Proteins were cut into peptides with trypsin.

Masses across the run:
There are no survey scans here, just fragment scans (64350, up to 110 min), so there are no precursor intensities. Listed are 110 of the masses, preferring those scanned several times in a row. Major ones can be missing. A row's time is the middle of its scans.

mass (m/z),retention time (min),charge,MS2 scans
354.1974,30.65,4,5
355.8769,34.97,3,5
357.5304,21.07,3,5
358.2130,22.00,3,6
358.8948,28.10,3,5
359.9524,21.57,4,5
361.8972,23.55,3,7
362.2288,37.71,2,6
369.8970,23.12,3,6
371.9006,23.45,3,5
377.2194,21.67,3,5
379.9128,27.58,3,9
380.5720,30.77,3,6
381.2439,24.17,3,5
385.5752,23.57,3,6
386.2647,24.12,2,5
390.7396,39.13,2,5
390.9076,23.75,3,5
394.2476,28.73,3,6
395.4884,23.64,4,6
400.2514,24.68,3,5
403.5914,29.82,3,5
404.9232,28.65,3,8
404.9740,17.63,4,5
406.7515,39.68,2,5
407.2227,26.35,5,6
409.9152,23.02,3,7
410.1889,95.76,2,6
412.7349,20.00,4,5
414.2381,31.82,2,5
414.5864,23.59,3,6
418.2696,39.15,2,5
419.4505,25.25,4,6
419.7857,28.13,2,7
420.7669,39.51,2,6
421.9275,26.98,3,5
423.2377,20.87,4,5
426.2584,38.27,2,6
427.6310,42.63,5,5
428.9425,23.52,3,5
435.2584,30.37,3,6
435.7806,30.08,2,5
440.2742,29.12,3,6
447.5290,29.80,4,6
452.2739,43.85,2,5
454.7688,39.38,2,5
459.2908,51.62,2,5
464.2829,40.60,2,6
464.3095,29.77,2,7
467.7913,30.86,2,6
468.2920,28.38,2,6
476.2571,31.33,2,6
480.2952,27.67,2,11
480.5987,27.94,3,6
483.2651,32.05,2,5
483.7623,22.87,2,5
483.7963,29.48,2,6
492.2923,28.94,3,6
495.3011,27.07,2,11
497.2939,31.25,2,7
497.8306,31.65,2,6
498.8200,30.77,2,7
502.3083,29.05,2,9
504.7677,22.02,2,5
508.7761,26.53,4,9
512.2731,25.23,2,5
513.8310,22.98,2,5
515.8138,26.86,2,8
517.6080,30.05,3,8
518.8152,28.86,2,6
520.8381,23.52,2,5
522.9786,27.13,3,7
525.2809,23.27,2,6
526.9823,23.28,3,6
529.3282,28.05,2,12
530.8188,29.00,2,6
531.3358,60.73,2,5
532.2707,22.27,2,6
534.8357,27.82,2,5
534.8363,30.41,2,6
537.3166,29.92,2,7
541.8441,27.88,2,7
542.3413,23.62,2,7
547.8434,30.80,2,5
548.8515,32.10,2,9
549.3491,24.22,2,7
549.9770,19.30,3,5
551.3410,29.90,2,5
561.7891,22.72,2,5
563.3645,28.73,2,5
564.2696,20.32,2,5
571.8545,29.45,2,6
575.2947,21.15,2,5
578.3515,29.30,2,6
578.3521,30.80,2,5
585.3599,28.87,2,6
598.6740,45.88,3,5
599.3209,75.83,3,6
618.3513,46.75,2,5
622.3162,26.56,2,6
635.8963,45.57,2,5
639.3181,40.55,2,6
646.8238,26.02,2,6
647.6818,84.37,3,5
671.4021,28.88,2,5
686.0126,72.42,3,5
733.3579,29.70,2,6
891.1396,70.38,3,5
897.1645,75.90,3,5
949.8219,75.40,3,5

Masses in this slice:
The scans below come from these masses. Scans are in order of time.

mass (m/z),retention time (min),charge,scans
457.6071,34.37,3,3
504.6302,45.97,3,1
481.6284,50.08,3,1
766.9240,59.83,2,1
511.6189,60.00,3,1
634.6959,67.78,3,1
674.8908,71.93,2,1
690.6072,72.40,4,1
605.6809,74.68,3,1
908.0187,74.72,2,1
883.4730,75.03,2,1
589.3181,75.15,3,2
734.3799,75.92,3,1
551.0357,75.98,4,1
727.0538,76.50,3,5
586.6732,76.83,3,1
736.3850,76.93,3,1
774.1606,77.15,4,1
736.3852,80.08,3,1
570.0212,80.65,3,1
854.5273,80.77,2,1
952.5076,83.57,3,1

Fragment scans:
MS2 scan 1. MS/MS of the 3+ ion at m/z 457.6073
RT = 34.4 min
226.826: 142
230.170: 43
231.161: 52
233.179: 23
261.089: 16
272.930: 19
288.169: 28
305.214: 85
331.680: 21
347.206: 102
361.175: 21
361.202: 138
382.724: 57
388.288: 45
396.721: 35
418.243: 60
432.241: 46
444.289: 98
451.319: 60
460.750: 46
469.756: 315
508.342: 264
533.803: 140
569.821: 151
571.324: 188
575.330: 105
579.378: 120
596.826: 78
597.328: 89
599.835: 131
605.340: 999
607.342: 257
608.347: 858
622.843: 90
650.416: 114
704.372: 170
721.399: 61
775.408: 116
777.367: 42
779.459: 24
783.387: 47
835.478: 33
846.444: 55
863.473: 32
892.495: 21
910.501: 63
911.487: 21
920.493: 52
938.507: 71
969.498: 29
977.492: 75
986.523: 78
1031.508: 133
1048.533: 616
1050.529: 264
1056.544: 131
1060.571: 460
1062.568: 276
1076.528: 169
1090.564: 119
Peptide: [+304.2071]-RMEAAGK[+304.2071] 90%
Matched peaks: 231.161 = b1^2+; 288.169 = b2-NH3^2+; 305.214 = cleaved tag; 361.202 = b3^2+; 396.721 = b4^2+; 432.241 = b5^2+; 451.319 = y1; 460.750 = b6^2+; 508.342 = y2; 575.330 = b2-NH3; 579.378 = y3; 650.416 = y4; 704.372 = b3-NH3; 721.399 = b3; 775.408 = b4-NH3; 779.459 = y5; 835.478 = a5; 846.444 = b5-NH3; 863.473 = b5; 892.495 = y6-H2O; 910.501 = y6; 920.493 = b6

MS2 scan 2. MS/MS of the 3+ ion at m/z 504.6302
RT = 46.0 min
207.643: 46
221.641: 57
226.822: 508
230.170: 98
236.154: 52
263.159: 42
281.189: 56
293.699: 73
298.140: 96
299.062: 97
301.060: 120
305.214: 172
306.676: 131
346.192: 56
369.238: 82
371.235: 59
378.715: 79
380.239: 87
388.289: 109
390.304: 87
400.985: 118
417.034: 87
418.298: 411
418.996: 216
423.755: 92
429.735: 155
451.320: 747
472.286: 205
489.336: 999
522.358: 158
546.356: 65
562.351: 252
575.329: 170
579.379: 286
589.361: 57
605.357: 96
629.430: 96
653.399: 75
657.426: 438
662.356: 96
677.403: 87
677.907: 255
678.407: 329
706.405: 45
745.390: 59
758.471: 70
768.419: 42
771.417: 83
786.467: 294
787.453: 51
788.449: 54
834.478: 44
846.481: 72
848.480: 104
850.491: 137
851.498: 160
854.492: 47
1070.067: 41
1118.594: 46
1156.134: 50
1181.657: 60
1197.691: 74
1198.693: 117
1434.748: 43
Peptide: [+304.2071]-IAPAEM[+15.9949]QK[+304.2071] 99%
Matched peaks: 298.140 = int PAE; 305.214 = cleaved tag; 390.304 = a1; 418.298 = b1; 451.320 = y1; 489.336 = b2; 562.351 = y2-NH3; 579.379 = y2; 629.430 = a4; 657.426 = b4; 758.471 = a5; 786.467 = b5

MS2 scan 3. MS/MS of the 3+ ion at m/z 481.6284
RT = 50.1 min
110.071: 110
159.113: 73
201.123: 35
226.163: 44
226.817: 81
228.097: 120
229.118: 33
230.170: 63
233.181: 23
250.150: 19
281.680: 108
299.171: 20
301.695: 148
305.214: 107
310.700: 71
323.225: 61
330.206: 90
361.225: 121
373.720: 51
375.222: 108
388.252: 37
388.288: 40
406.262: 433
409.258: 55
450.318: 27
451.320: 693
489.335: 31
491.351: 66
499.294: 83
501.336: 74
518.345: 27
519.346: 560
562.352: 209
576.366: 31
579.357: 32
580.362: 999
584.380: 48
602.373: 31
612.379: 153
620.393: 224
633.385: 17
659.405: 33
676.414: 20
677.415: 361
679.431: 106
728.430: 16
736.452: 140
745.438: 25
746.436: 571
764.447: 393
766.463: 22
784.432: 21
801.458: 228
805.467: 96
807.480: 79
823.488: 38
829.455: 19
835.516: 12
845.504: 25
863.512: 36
Peptide: [+304.2071]-TITGSVEK[+304.2071] 99%
Matched peaks: 201.123 = int VE-CO; 226.163 = y1^2+; 229.118 = int VE; 281.680 = y2-H2O^2+; 305.214 = cleaved tag; 375.222 = y4-NH3^2+; 406.262 = b1; 451.320 = y1; 491.351 = a2; 501.336 = b2-H2O; 519.346 = b2; 562.352 = y2-H2O; 580.362 = y2; 620.393 = b3; 659.405 = b4-H2O; 677.415 = b4; 679.431 = y3; 736.452 = a5; 746.436 = b5-H2O; 764.447 = b5; 766.463 = y4; 805.467 = y5-H2O; 823.488 = y5; 835.516 = a6; 845.504 = b6-H2O; 863.512 = b6

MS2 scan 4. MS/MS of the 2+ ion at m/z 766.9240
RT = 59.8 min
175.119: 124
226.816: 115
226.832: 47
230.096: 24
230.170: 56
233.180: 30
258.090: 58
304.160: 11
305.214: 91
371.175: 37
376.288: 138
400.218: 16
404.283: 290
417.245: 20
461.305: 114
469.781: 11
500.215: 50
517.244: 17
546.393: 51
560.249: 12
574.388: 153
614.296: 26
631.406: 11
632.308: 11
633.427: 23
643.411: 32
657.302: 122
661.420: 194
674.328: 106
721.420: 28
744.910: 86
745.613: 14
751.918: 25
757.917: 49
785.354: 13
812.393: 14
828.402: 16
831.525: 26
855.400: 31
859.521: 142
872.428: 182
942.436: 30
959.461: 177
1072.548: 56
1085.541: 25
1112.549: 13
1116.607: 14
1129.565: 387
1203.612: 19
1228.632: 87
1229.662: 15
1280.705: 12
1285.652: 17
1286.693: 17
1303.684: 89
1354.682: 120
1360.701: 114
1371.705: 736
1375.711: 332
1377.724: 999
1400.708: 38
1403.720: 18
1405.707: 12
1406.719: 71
Peptide: [+304.2071]-VGLSPTPC[+57.0215]LER 99%
Matched peaks: 175.119 = y1; 230.096 = int PC[+57.0215]-CO; 258.090 = int PC[+57.0215]; 304.160 = y2; 305.214 = cleaved tag; 371.175 = int PC[+57.0215]L; 376.288 = a1; 400.218 = y3-NH3; 404.283 = b1; 417.245 = y3; 461.305 = b2; 500.215 = int PC[+57.0215]LE; 546.393 = a3; 560.249 = y4-NH3; 574.388 = b3; 633.427 = a4; 643.411 = b4-H2O; 657.302 = y5-NH3; 661.420 = b4; 674.328 = y5; 757.917 = prec-H2O^2+; 831.525 = a6; 855.400 = y7-NH3; 859.521 = b6; 872.428 = y7; 942.436 = y8-NH3; 959.461 = y8; 1072.548 = y9; 1112.549 = y10-NH3; 1116.607 = b8; 1129.565 = y10

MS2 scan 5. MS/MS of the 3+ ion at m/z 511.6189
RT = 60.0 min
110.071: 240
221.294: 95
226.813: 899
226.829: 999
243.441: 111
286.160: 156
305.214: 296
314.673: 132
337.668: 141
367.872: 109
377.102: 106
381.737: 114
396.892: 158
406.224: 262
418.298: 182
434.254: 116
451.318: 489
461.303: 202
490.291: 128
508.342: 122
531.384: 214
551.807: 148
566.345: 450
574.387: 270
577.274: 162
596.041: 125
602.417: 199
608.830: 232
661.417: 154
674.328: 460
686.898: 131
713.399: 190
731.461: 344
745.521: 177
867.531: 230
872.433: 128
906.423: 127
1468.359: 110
Same neutral mass as scan 4, in a different charge state and at about the same time. Recurring here: scan 4's b2, b3, b4, y5 and y7.
Peptide: [+304.2071]-VGLSPTPC[+57.0215]LER 99%
Matched peaks: 305.214 = cleaved tag; 337.668 = y5^2+; 461.303 = b2; 574.387 = b3; 577.274 = y4; 661.417 = b4; 674.328 = y5; 872.433 = y7

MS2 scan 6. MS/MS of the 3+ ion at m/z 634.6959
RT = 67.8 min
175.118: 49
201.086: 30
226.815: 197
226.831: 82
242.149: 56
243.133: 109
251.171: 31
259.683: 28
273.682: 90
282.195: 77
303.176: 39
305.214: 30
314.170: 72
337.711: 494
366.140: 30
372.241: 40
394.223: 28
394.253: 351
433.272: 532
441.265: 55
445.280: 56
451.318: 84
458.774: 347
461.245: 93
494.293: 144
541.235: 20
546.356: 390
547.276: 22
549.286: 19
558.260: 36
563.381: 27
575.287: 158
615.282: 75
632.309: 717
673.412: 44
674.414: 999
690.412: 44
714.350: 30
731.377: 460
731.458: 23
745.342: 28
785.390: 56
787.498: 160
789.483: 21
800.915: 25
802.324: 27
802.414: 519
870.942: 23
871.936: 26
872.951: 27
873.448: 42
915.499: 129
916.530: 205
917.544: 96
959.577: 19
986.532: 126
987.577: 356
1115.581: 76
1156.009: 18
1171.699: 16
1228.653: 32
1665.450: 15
Peptide: [+304.2071]-QIQIEAIAVGNGTAGR 99%
Matched peaks: 175.118 = y1; 201.086 = int EA; 242.149 = int IQ; 243.133 = int IE; 303.176 = y3; 305.214 = cleaved tag; 314.170 = int IEA; 433.272 = b1; 461.245 = y5; 546.356 = b2; 549.286 = y12-H2O^2+; 558.260 = y6-NH3; 575.287 = y6; 615.282 = y7-NH3; 632.309 = y7; 674.414 = b3; 714.350 = y8-NH3; 731.377 = y8; 785.390 = y9-NH3; 787.498 = b4; 802.414 = y9; 915.499 = y10; 959.577 = a6; 986.532 = y11; 987.577 = b6; 1115.581 = y12; 1171.699 = b8; 1228.653 = y13

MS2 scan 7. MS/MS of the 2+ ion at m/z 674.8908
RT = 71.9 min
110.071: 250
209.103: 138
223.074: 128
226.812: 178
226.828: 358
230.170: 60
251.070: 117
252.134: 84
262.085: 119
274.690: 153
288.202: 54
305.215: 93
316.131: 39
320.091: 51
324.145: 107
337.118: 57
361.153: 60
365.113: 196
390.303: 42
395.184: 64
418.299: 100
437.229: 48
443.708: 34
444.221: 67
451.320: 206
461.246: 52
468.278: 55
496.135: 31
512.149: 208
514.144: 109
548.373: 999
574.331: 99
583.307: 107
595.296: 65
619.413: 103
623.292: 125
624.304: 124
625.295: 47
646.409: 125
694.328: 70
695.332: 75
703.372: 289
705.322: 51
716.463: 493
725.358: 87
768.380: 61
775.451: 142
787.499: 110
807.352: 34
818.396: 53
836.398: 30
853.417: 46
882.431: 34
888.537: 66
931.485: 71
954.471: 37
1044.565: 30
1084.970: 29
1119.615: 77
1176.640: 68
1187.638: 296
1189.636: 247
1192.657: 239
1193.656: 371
Peptide: [+304.2071]-LLDELNATR 90%
Matched peaks: 305.215 = cleaved tag; 390.303 = a1; 418.299 = b1; 444.221 = y4-NH3; 461.246 = y4; 574.331 = y5; 646.409 = b3; 703.372 = y6; 775.451 = b4; 818.396 = y7; 888.537 = b5; 931.485 = y8

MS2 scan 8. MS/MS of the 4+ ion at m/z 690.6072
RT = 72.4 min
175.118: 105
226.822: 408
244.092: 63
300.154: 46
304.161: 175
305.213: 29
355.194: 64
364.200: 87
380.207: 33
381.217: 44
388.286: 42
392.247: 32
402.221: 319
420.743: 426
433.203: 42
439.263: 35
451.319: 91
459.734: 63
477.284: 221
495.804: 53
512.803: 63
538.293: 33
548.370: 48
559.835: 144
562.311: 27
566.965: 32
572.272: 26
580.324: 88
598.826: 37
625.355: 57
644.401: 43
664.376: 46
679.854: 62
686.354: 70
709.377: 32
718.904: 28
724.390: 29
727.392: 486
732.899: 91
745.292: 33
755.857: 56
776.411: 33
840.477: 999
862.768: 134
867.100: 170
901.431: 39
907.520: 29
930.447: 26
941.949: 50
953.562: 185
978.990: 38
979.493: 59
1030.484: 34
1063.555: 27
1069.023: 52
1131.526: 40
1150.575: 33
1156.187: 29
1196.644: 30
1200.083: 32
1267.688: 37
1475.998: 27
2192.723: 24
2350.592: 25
Peptide: [+304.2071]-YRGPVLQMTNFTEDTLREER 99%
Matched peaks: 175.118 = y1; 304.161 = y2; 305.213 = cleaved tag; 381.217 = b4-NH3^2+; 402.221 = y6^2+; 433.203 = y3; 439.263 = b5^2+; 459.734 = y7^2+; 495.804 = b6^2+; 559.835 = b7^2+; 572.272 = y4-NH3; 625.355 = b8^2+; 664.376 = b3-NH3; 686.354 = prec-NH3^4+; 724.390 = b10-NH3^2+; 732.899 = b10^2+; 755.857 = y12^2+; 776.411 = b17^3+; 901.431 = y7-NH3; 941.949 = y15^2+; 978.990 = b14^2+; 979.493 = b14^2+ iso1; 1030.484 = y8-NH3; 1131.526 = y9-NH3

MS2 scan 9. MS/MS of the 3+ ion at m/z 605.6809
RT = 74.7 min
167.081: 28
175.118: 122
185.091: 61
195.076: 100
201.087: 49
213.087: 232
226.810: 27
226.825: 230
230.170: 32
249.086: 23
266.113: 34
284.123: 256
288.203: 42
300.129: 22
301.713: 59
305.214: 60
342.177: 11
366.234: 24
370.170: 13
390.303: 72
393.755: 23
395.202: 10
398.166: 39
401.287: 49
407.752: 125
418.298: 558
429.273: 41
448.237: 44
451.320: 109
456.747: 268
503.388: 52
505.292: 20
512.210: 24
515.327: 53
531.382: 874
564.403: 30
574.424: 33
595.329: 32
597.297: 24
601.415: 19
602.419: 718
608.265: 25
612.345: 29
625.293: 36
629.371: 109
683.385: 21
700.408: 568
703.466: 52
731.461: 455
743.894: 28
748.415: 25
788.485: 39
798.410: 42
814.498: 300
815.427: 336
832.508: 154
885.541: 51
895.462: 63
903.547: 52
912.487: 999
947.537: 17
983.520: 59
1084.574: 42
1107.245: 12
Peptide: [+304.2071]-LIAETAPDANNLLR 99%
Matched peaks: 175.118 = y1; 185.091 = int PD-CO; 201.087 = int AE; 213.087 = int PD; 284.123 = int APD; 288.203 = y2; 300.129 = int ANN; 305.214 = cleaved tag; 342.177 = int NNL; 390.303 = a1; 398.166 = int PDAN; 401.287 = y3; 418.298 = b1; 448.237 = y8-NH3^2+; 456.747 = y8^2+; 503.388 = a2; 512.210 = int PDANN; 515.327 = y4; 531.382 = b2; 574.424 = a3; 602.419 = b3; 612.345 = y5-NH3; 625.293 = int PDANNL; 629.371 = y5; 683.385 = y6-NH3; 700.408 = y6; 703.466 = a4; 731.461 = b4; 798.410 = y7-NH3; 814.498 = b5-H2O; 832.508 = b5; 885.541 = b6-H2O; 895.462 = y8-NH3; 903.547 = b6; 912.487 = y8; 983.520 = y9; 1084.574 = y10

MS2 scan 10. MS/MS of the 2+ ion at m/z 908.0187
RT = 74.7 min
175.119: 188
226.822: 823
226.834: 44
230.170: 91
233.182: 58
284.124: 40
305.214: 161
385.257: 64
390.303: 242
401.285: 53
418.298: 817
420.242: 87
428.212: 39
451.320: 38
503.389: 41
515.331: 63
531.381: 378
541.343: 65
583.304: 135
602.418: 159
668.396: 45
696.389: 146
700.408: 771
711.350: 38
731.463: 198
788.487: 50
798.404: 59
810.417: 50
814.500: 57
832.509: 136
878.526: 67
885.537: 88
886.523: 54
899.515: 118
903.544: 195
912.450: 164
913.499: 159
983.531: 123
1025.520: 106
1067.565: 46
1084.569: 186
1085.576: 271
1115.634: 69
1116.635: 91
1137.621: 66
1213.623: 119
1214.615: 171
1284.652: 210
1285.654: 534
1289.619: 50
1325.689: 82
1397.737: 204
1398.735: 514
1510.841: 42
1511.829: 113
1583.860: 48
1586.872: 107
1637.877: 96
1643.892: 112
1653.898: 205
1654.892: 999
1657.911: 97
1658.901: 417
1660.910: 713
Same neutral mass as scan 9, at another charge and at about the same time. Recurring here: that scan's b5, b6, y1, y3, y4, y6, y9 and y10.
Peptide: [+304.2071]-LIAETAPDANNLLR 99%
Matched peaks: 175.119 = y1; 284.124 = int APD; 305.214 = cleaved tag; 390.303 = a1; 401.285 = y3; 418.298 = b1; 503.389 = a2; 515.331 = y4; 531.381 = b2; 602.418 = b3; 700.408 = y6; 731.463 = b4; 798.404 = y7-NH3; 814.500 = b5-H2O; 832.509 = b5; 885.537 = b6-H2O; 899.515 = prec-NH3^2+; 903.544 = b6; 983.531 = y9; 1084.569 = y10; 1115.634 = b8; 1116.635 = b8 iso1; 1213.623 = y11; 1284.652 = y12; 1397.737 = y13

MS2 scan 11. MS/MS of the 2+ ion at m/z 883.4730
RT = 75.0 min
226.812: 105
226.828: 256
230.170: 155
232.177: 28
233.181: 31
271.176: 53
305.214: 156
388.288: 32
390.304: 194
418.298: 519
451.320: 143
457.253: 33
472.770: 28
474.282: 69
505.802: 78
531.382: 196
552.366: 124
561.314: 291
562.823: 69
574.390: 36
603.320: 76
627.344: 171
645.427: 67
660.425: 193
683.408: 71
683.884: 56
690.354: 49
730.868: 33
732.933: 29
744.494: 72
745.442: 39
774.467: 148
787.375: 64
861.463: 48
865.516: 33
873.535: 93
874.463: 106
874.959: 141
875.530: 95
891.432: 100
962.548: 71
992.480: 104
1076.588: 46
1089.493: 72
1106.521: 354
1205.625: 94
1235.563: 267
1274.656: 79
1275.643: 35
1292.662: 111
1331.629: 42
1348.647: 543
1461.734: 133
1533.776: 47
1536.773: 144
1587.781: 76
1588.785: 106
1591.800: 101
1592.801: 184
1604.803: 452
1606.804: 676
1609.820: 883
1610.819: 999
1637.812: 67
Peptide: [+304.2071]-LLENTSNESWLR 99%
Matched peaks: 271.176 = y2-NH3; 305.214 = cleaved tag; 390.304 = a1; 418.298 = b1; 457.253 = y3-NH3; 474.282 = y3; 531.382 = b2; 561.314 = y4; 660.425 = b3; 690.354 = y5; 774.467 = b4; 787.375 = y6-NH3; 874.463 = prec-H2O^2+; 874.959 = prec-NH3^2+; 891.432 = y7; 962.548 = b6; 992.480 = y8; 1076.588 = b7; 1089.493 = y9-NH3; 1106.521 = y9; 1205.625 = b8; 1235.563 = y10; 1274.656 = b9-H2O; 1275.643 = b9-NH3; 1292.662 = b9; 1331.629 = y11-NH3; 1348.647 = y11
Further peaks fit a co-eluting peptide: [+304.2071]-GVLAVEHNELVSVDFNGNK[+304.2071], charge 3, m/z 883.82; its peaks: 451.320 = y1; 574.390 = b3; 645.427 = b4; 744.494 = b5; 873.535 = b6

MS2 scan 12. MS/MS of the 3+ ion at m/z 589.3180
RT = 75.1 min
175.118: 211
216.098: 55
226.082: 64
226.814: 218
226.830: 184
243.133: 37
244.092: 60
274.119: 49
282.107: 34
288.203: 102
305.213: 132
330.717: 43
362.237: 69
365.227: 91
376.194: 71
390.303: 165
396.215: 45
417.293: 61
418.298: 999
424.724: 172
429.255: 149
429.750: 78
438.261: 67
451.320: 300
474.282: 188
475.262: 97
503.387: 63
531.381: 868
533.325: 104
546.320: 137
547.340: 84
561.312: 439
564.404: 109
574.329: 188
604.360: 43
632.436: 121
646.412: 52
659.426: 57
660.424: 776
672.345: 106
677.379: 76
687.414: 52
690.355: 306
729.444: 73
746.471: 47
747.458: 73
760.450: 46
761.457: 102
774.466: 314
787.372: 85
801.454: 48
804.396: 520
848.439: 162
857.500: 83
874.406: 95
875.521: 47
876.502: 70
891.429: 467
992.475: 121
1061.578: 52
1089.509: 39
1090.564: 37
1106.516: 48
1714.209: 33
The same neutral mass as scan 11, at another charge and at about the same time. The peaks in common include scan 11's b3, b4, y3, y4, y5, y7, y8 and y9.
Peptide: [+304.2071]-LLENTSNESWLR 99%
Matched peaks: 175.118 = y1; 216.098 = int NT; 226.082 = int EN-H2O; 243.133 = int LE; 244.092 = int EN; 274.119 = int SW; 288.203 = y2; 305.213 = cleaved tag; 390.303 = a1; 418.298 = b1; 474.282 = y3; 503.387 = a2; 531.381 = b2; 561.312 = y4; 660.424 = b3; 672.345 = y5-H2O; 690.355 = y5; 746.471 = a4; 774.466 = b4; 787.372 = y6-NH3; 804.396 = y6; 857.500 = b5-H2O; 874.406 = y7-NH3; 875.521 = b5; 891.429 = y7; 992.475 = y8; 1106.516 = y9

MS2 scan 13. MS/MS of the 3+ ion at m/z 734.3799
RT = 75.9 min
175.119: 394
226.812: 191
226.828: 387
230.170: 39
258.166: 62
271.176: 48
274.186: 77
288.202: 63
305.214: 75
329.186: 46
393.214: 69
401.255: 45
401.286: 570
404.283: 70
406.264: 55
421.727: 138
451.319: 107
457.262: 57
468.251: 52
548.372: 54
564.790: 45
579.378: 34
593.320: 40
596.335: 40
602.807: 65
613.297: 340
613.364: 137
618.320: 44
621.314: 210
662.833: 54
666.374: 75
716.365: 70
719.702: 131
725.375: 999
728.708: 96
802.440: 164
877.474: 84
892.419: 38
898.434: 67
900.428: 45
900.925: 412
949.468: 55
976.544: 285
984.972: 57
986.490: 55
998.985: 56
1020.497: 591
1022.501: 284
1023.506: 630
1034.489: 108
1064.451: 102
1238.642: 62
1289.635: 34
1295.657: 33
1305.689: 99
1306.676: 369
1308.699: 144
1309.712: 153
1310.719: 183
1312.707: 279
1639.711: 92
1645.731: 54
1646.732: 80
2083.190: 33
Peptide: [+304.2071]-THNQGVFDVYTPDILR + a sodium ion in place of a proton (+21.982 Da) (site open) 90%
Matched peaks: 175.119 = y1; 271.176 = y2-NH3; 288.202 = y2; 305.214 = cleaved tag; 329.186 = b3^2+; 393.214 = b4^2+; 401.286 = y3; 406.264 = b1; 421.727 = b5^2+; 596.335 = y5-NH3; 613.297 = b8^2+; 613.364 = y5; 662.833 = b9^2+; 728.708 = prec-NH3^3+; 877.474 = y7; 892.419 = b13-NH3^2+; 898.434 = y15^2+; 900.925 = b13^2+; 976.544 = y8

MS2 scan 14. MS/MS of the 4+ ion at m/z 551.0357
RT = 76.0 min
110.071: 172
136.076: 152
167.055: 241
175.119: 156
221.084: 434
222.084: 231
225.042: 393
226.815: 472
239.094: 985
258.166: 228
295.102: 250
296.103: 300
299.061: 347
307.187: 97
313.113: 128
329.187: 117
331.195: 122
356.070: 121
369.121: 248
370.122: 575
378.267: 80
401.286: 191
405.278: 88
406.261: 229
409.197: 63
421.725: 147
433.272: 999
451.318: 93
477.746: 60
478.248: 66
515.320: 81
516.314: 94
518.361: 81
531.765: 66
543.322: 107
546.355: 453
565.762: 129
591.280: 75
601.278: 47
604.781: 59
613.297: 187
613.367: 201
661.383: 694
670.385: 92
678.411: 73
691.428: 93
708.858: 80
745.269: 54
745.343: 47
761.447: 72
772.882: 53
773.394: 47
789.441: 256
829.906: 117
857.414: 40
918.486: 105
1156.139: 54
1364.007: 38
Same neutral mass as scan 13, at another charge and at about the same time. Recurring here: that scan's b1, b3^2+, b5^2+, b8^2+, y1, y3 and y5.
Peptide: [+304.2071]-THNQGVFDVYTPDILR with a sodium ion in place of a proton (+21.982 Da) (unlocalised) 90%
Matched peaks: 110.071 = immonium H; 136.076 = immonium Y; 175.119 = y1; 307.187 = y5^2+; 329.187 = b3^2+; 378.267 = a1; 401.286 = y3; 406.261 = b1; 421.725 = b5^2+; 515.320 = a2; 516.314 = y4; 543.322 = b2; 604.781 = b8-NH3^2+; 613.297 = b8^2+; 613.367 = y5; 708.858 = y12^2+; 772.882 = y13^2+; 829.906 = y14^2+

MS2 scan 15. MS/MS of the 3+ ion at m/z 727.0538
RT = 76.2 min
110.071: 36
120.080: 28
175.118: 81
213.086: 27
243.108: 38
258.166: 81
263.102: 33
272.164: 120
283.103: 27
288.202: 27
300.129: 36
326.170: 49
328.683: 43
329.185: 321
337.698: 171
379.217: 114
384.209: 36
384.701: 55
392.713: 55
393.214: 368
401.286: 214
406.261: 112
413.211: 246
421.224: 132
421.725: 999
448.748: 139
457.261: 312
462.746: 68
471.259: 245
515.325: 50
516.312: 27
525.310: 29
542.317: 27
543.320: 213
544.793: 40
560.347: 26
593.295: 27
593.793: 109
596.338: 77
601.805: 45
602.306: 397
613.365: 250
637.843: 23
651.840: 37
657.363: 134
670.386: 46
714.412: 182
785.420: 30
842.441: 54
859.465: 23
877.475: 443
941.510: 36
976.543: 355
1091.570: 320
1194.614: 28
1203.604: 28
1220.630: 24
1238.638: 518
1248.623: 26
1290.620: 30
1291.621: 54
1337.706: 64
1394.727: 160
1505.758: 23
Relative to scan 14, this peptide measures about 21.97 Da lighter. Recurring here: scan 14's b1, b2, b3^2+, b5^2+, y1, y3, y4 and y5. Shifted by that mass, divided by the ion's charge: scan 14's b8^2+ to 602.306.
Peptide: [+304.2071]-THNQGVFDVYTPDILR 99%
Matched peaks: 110.071 = immonium H; 120.080 = immonium F; 175.118 = y1; 213.086 = int PD; 243.108 = int NQ; 263.102 = int FD; 272.164 = b2^2+; 288.202 = y2; 300.129 = int NQG; 326.170 = int PDI; 329.185 = b3^2+; 384.209 = b4-H2O^2+; 384.701 = b4-NH3^2+; 393.214 = b4^2+; 401.286 = y3; 406.261 = b1; 413.211 = b5-NH3^2+; 421.725 = b5^2+; 462.746 = b6-NH3^2+; 471.259 = b6^2+; 515.325 = a2; 516.312 = y4; 525.310 = b2-H2O; 543.320 = b2; 544.793 = b7^2+; 593.295 = b8-H2O^2+; 593.793 = b8-NH3^2+; 596.338 = y5-NH3; 602.306 = b8^2+; 613.365 = y5; 651.840 = b9^2+; 657.363 = b3; 714.412 = y6; 785.420 = b4; 842.441 = b5; 859.465 = y7-H2O; 877.475 = y7; 941.510 = b6; 976.543 = y8; 1091.570 = y9; 1203.604 = b8; 1220.630 = y10-H2O; 1238.638 = y10; 1337.706 = y11; 1394.727 = y12; 1505.758 = y13-NH3

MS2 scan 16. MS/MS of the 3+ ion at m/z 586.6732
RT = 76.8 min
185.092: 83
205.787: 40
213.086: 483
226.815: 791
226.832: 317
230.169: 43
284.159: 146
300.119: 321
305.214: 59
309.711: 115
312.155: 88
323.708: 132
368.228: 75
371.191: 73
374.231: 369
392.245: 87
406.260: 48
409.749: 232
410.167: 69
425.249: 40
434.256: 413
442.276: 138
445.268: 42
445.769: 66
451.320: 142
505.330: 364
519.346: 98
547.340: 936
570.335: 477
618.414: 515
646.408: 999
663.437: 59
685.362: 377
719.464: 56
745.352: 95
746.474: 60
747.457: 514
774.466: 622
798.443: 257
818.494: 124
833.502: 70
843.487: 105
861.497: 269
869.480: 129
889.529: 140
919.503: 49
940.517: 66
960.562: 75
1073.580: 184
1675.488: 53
Peptide: [+304.2071]-SLIEAAAIDGAGPIR 99%
Matched peaks: 305.214 = cleaved tag; 368.228 = y3-NH3; 371.191 = int AAID; 392.245 = b1; 425.249 = y4-NH3; 442.276 = y4; 505.330 = b2; 570.335 = y6; 618.414 = b3; 685.362 = y7; 719.464 = a4; 747.457 = b4; 798.443 = y8; 818.494 = b5; 869.480 = y9; 889.529 = b6; 940.517 = y10; 960.562 = b7

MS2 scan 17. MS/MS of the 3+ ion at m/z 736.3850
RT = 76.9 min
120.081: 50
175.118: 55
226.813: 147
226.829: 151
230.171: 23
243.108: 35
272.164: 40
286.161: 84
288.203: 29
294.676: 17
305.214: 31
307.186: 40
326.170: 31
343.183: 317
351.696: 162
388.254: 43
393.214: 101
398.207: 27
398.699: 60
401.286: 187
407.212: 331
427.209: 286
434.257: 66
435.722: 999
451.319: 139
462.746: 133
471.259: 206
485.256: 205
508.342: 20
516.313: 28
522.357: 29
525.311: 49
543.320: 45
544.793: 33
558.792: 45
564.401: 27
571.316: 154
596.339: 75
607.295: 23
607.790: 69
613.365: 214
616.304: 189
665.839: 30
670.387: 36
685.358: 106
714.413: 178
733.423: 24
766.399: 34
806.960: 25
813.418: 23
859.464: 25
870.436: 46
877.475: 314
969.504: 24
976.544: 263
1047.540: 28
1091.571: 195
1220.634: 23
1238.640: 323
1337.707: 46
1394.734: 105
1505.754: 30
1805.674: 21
Compared with scan 15, the neutral mass is about 27.99 Da heavier. The peaks in common include that scan's y5, y6, y7, y8, y9, y10, y11 and y12. Shifted by that mass, divided by the ion's charge: scan 15's b1 to 434.257, b2 to 571.316, b2^2+ to 286.161, b3 to 685.358, b3^2+ to 343.183.
Peptide: [+304.2071]-T[+27.9949]HNQGVFDVYTPDILR 85%; else other 15%
Matched peaks: 120.081 = immonium F; 175.118 = y1; 243.108 = int NQ; 286.161 = b2^2+; 288.203 = y2; 305.214 = cleaved tag; 307.186 = y5^2+; 326.170 = int PDI; 343.183 = b3^2+; 398.207 = b4-H2O^2+; 398.699 = b4-NH3^2+; 401.286 = y3; 407.212 = b4^2+; 427.209 = b5-NH3^2+; 434.257 = b1; 435.722 = b5^2+; 485.256 = b6^2+; 516.313 = y4; 543.320 = a2; 558.792 = b7^2+; 571.316 = b2; 596.339 = y5-NH3; 607.295 = b8-H2O^2+; 607.790 = b8-NH3^2+; 613.365 = y5; 616.304 = b8^2+; 665.839 = b9^2+; 685.358 = b3; 714.413 = y6; 813.418 = b4; 859.464 = y7-H2O; 870.436 = b5; 877.475 = y7; 969.504 = b6; 976.544 = y8; 1091.571 = y9; 1220.634 = y10-H2O; 1238.640 = y10; 1337.707 = y11; 1394.734 = y12; 1505.754 = y13-NH3

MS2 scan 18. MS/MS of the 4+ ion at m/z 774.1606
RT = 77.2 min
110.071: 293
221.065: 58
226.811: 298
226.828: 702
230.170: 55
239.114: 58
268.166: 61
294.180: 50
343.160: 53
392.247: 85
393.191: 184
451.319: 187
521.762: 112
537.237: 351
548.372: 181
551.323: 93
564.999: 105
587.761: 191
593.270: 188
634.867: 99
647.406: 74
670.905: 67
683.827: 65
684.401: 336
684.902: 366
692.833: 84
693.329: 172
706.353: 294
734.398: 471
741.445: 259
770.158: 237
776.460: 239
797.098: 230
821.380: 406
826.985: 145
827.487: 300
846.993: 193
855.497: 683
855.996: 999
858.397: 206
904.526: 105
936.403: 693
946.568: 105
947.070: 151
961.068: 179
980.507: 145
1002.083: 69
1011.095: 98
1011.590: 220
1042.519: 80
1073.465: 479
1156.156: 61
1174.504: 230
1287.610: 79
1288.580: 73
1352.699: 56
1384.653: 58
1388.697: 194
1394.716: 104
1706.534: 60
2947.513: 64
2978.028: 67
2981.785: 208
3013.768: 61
Peptide: [+304.2071]-SLNDIPRPAVIATGPLTHDDLAESMR 99%
Matched peaks: 110.071 = immonium H; 239.114 = int TH; 268.166 = int PAV; 343.160 = int LND; 392.247 = b1; 393.191 = y3; 537.237 = y9^2+; 587.761 = y10^2+; 593.270 = y5; 634.867 = b9^2+; 683.827 = y12-H2O^2+; 684.401 = b10^2+; 684.902 = b10^2+ iso1; 692.833 = y12^2+; 706.353 = y6; 734.398 = b4; 776.460 = b12^2+; 821.380 = y7; 826.985 = b13^2+; 855.497 = b14^2+; 855.996 = b14^2+ iso1; 936.403 = y8; 1002.083 = b17-H2O^2+; 1011.095 = b17^2+; 1011.590 = b17^2+ iso1; 1073.465 = y9; 1174.504 = y10; 1287.610 = y11; 1384.653 = y12

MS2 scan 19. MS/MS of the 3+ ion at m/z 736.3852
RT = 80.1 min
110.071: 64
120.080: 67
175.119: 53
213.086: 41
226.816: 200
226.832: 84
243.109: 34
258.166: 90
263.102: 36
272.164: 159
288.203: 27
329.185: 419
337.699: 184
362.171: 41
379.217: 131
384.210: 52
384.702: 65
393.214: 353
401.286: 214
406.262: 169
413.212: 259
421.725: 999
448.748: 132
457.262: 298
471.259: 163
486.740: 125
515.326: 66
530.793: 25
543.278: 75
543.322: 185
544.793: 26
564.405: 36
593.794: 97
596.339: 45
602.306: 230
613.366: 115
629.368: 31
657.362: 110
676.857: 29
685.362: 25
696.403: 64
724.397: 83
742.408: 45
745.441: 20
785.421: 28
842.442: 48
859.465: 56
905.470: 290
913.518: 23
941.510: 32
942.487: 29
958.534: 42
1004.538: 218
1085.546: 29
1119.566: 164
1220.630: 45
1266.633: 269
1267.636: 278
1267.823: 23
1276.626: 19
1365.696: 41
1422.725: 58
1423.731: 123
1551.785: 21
The same precursor as scan 17, but 3 min later. A modification may sit on another residue here, which would move the fragments between the two sites. Recurring here: scan 17's y1, y2, y3 and y5.
Peptide: [+304.2071]-THNQGVFDVYT[+27.9949]PDILR 90%
Matched peaks: 110.071 = immonium H; 120.080 = immonium F; 175.119 = y1; 213.086 = int PD; 243.109 = int NQ; 263.102 = int FD; 272.164 = b2^2+; 288.203 = y2; 329.185 = b3^2+; 362.171 = int VFD; 384.210 = b4-H2O^2+; 384.702 = b4-NH3^2+; 393.214 = b4^2+; 401.286 = y3; 406.262 = b1; 413.212 = b5-NH3^2+; 421.725 = b5^2+; 471.259 = b6^2+; 515.326 = a2; 543.322 = b2; 544.793 = b7^2+; 593.794 = b8-NH3^2+; 596.339 = y5-NH3; 602.306 = b8^2+; 613.366 = y5; 629.368 = a3; 657.362 = b3; 724.397 = y6-H2O; 742.408 = y6; 785.421 = b4; 842.442 = b5; 905.470 = y7; 913.518 = a6; 941.510 = b6; 1004.538 = y8; 1119.566 = y9; 1266.633 = y10; 1267.636 = y10 iso1; 1365.696 = y11; 1422.725 = y12

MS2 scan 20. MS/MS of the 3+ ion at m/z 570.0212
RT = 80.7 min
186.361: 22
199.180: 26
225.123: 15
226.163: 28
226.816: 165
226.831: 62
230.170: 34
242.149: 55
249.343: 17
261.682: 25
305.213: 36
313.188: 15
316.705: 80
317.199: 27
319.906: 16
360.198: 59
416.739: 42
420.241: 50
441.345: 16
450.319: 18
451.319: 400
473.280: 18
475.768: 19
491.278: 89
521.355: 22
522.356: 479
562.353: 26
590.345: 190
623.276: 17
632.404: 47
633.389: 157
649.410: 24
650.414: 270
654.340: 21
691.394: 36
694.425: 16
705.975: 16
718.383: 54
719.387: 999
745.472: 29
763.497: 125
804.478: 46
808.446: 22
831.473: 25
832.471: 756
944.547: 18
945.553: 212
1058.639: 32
Peptide: [+304.2071]-DAVEIIIQAK[+304.2071] 99%
Matched peaks: 226.163 = y1^2+; 242.149 = int IQ; 261.682 = y2^2+; 305.213 = cleaved tag; 313.188 = int IQA; 317.199 = y3-NH3^2+; 420.241 = b1; 451.319 = y1; 491.278 = b2; 522.356 = y2; 562.353 = a3; 590.345 = b3; 632.404 = y3-H2O; 633.389 = y3-NH3; 650.414 = y3; 691.394 = a4; 719.387 = b4; 763.497 = y4; 804.478 = a5; 832.471 = b5; 945.553 = b6; 1058.639 = b7

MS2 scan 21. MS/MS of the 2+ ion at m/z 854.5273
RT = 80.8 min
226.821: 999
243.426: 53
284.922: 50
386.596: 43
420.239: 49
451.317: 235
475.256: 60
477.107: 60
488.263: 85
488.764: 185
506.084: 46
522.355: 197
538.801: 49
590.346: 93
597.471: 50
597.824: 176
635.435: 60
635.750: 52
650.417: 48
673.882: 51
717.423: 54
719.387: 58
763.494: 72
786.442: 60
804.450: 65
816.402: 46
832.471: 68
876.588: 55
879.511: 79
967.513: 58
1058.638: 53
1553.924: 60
Same neutral mass as scan 20, at another charge and at about the same time. The peaks in common include scan 20's b3, b4, b5, b7, y1, y2, y3 and y4.
Peptide: [+304.2071]-DAVEIIIQAK[+304.2071] 99%
Matched peaks: 420.239 = b1; 451.317 = y1; 522.355 = y2; 590.346 = b3; 650.417 = y3; 719.387 = b4; 763.494 = y4; 832.471 = b5; 876.588 = y5; 1058.638 = b7

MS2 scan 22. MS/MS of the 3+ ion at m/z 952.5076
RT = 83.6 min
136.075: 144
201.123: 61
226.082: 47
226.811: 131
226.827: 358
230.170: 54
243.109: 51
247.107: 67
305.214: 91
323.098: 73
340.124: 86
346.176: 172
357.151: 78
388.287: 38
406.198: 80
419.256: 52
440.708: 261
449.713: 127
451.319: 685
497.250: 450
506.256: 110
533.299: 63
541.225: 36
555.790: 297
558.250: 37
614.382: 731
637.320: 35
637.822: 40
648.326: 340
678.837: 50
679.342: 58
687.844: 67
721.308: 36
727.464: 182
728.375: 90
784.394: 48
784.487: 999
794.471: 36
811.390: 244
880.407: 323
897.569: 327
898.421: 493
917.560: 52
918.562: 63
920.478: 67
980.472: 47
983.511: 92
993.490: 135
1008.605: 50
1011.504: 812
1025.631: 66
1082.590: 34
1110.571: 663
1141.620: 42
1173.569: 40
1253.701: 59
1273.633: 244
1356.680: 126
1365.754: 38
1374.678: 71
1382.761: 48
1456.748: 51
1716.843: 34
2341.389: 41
Peptide: [+304.2071]-NNDYSLVYTVENNQLGLYK[+304.2071] 99%
Matched peaks: 136.075 = immonium Y; 201.123 = int SL; 243.109 = int NQ; 305.214 = cleaved tag; 357.151 = int NNQ; 419.256 = b1; 451.319 = y1; 533.299 = b2; 614.382 = y2; 648.326 = b3; 727.464 = y3; 784.487 = y4; 811.390 = b4; 880.407 = b5-H2O; 897.569 = y5; 898.421 = b5; 983.511 = a6; 993.490 = b6-H2O; 1008.605 = y6-NH3; 1011.504 = b6; 1025.631 = y6; 1110.571 = b7; 1273.633 = b8; 1356.680 = b9-H2O; 1374.678 = b9; 1382.761 = y9; 1716.843 = b12

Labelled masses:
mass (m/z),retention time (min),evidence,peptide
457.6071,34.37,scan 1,[+304.2071]-RMEAAGK[+304.2071]
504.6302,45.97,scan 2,[+304.2071]-IAPAEM[+15.9949]QK[+304.2071]
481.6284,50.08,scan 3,[+304.2071]-TITGSVEK[+304.2071]
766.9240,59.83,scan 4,[+304.2071]-VGLSPTPC[+57.0215]LER
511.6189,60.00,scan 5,[+304.2071]-VGLSPTPC[+57.0215]LER
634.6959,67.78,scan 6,[+304.2071]-QIQIEAIAVGNGTAGR
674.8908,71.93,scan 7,[+304.2071]-LLDELNATR
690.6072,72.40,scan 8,[+304.2071]-YRGPVLQMTNFTEDTLREER
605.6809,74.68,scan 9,[+304.2071]-LIAETAPDANNLLR
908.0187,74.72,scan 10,[+304.2071]-LIAETAPDANNLLR
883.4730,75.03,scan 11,[+304.2071]-LLENTSNESWLR
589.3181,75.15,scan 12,[+304.2071]-LLENTSNESWLR
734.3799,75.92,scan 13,[+304.2071]-THNQGVFDVYTPDILR with a sodium ion in place of a proton (+21.982 Da) (unlocalised)
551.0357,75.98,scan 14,"[+304.2071]-THNQGVFDVYTPDILR, carrying a sodium ion in place of a proton (+21.982 Da) at an undetermined site"
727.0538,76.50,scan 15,[+304.2071]-THNQGVFDVYTPDILR
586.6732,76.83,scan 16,[+304.2071]-SLIEAAAIDGAGPIR
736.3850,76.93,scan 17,[+304.2071]-T[+27.9949]HNQGVFDVYTPDILR
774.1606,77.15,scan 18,[+304.2071]-SLNDIPRPAVIATGPLTHDDLAESMR
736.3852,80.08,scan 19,[+304.2071]-THNQGVFDVYT[+27.9949]PDILR
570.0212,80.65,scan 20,[+304.2071]-DAVEIIIQAK[+304.2071]
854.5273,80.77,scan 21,[+304.2071]-DAVEIIIQAK[+304.2071]
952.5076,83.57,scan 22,[+304.2071]-NNDYSLVYTVENNQLGLYK[+304.2071]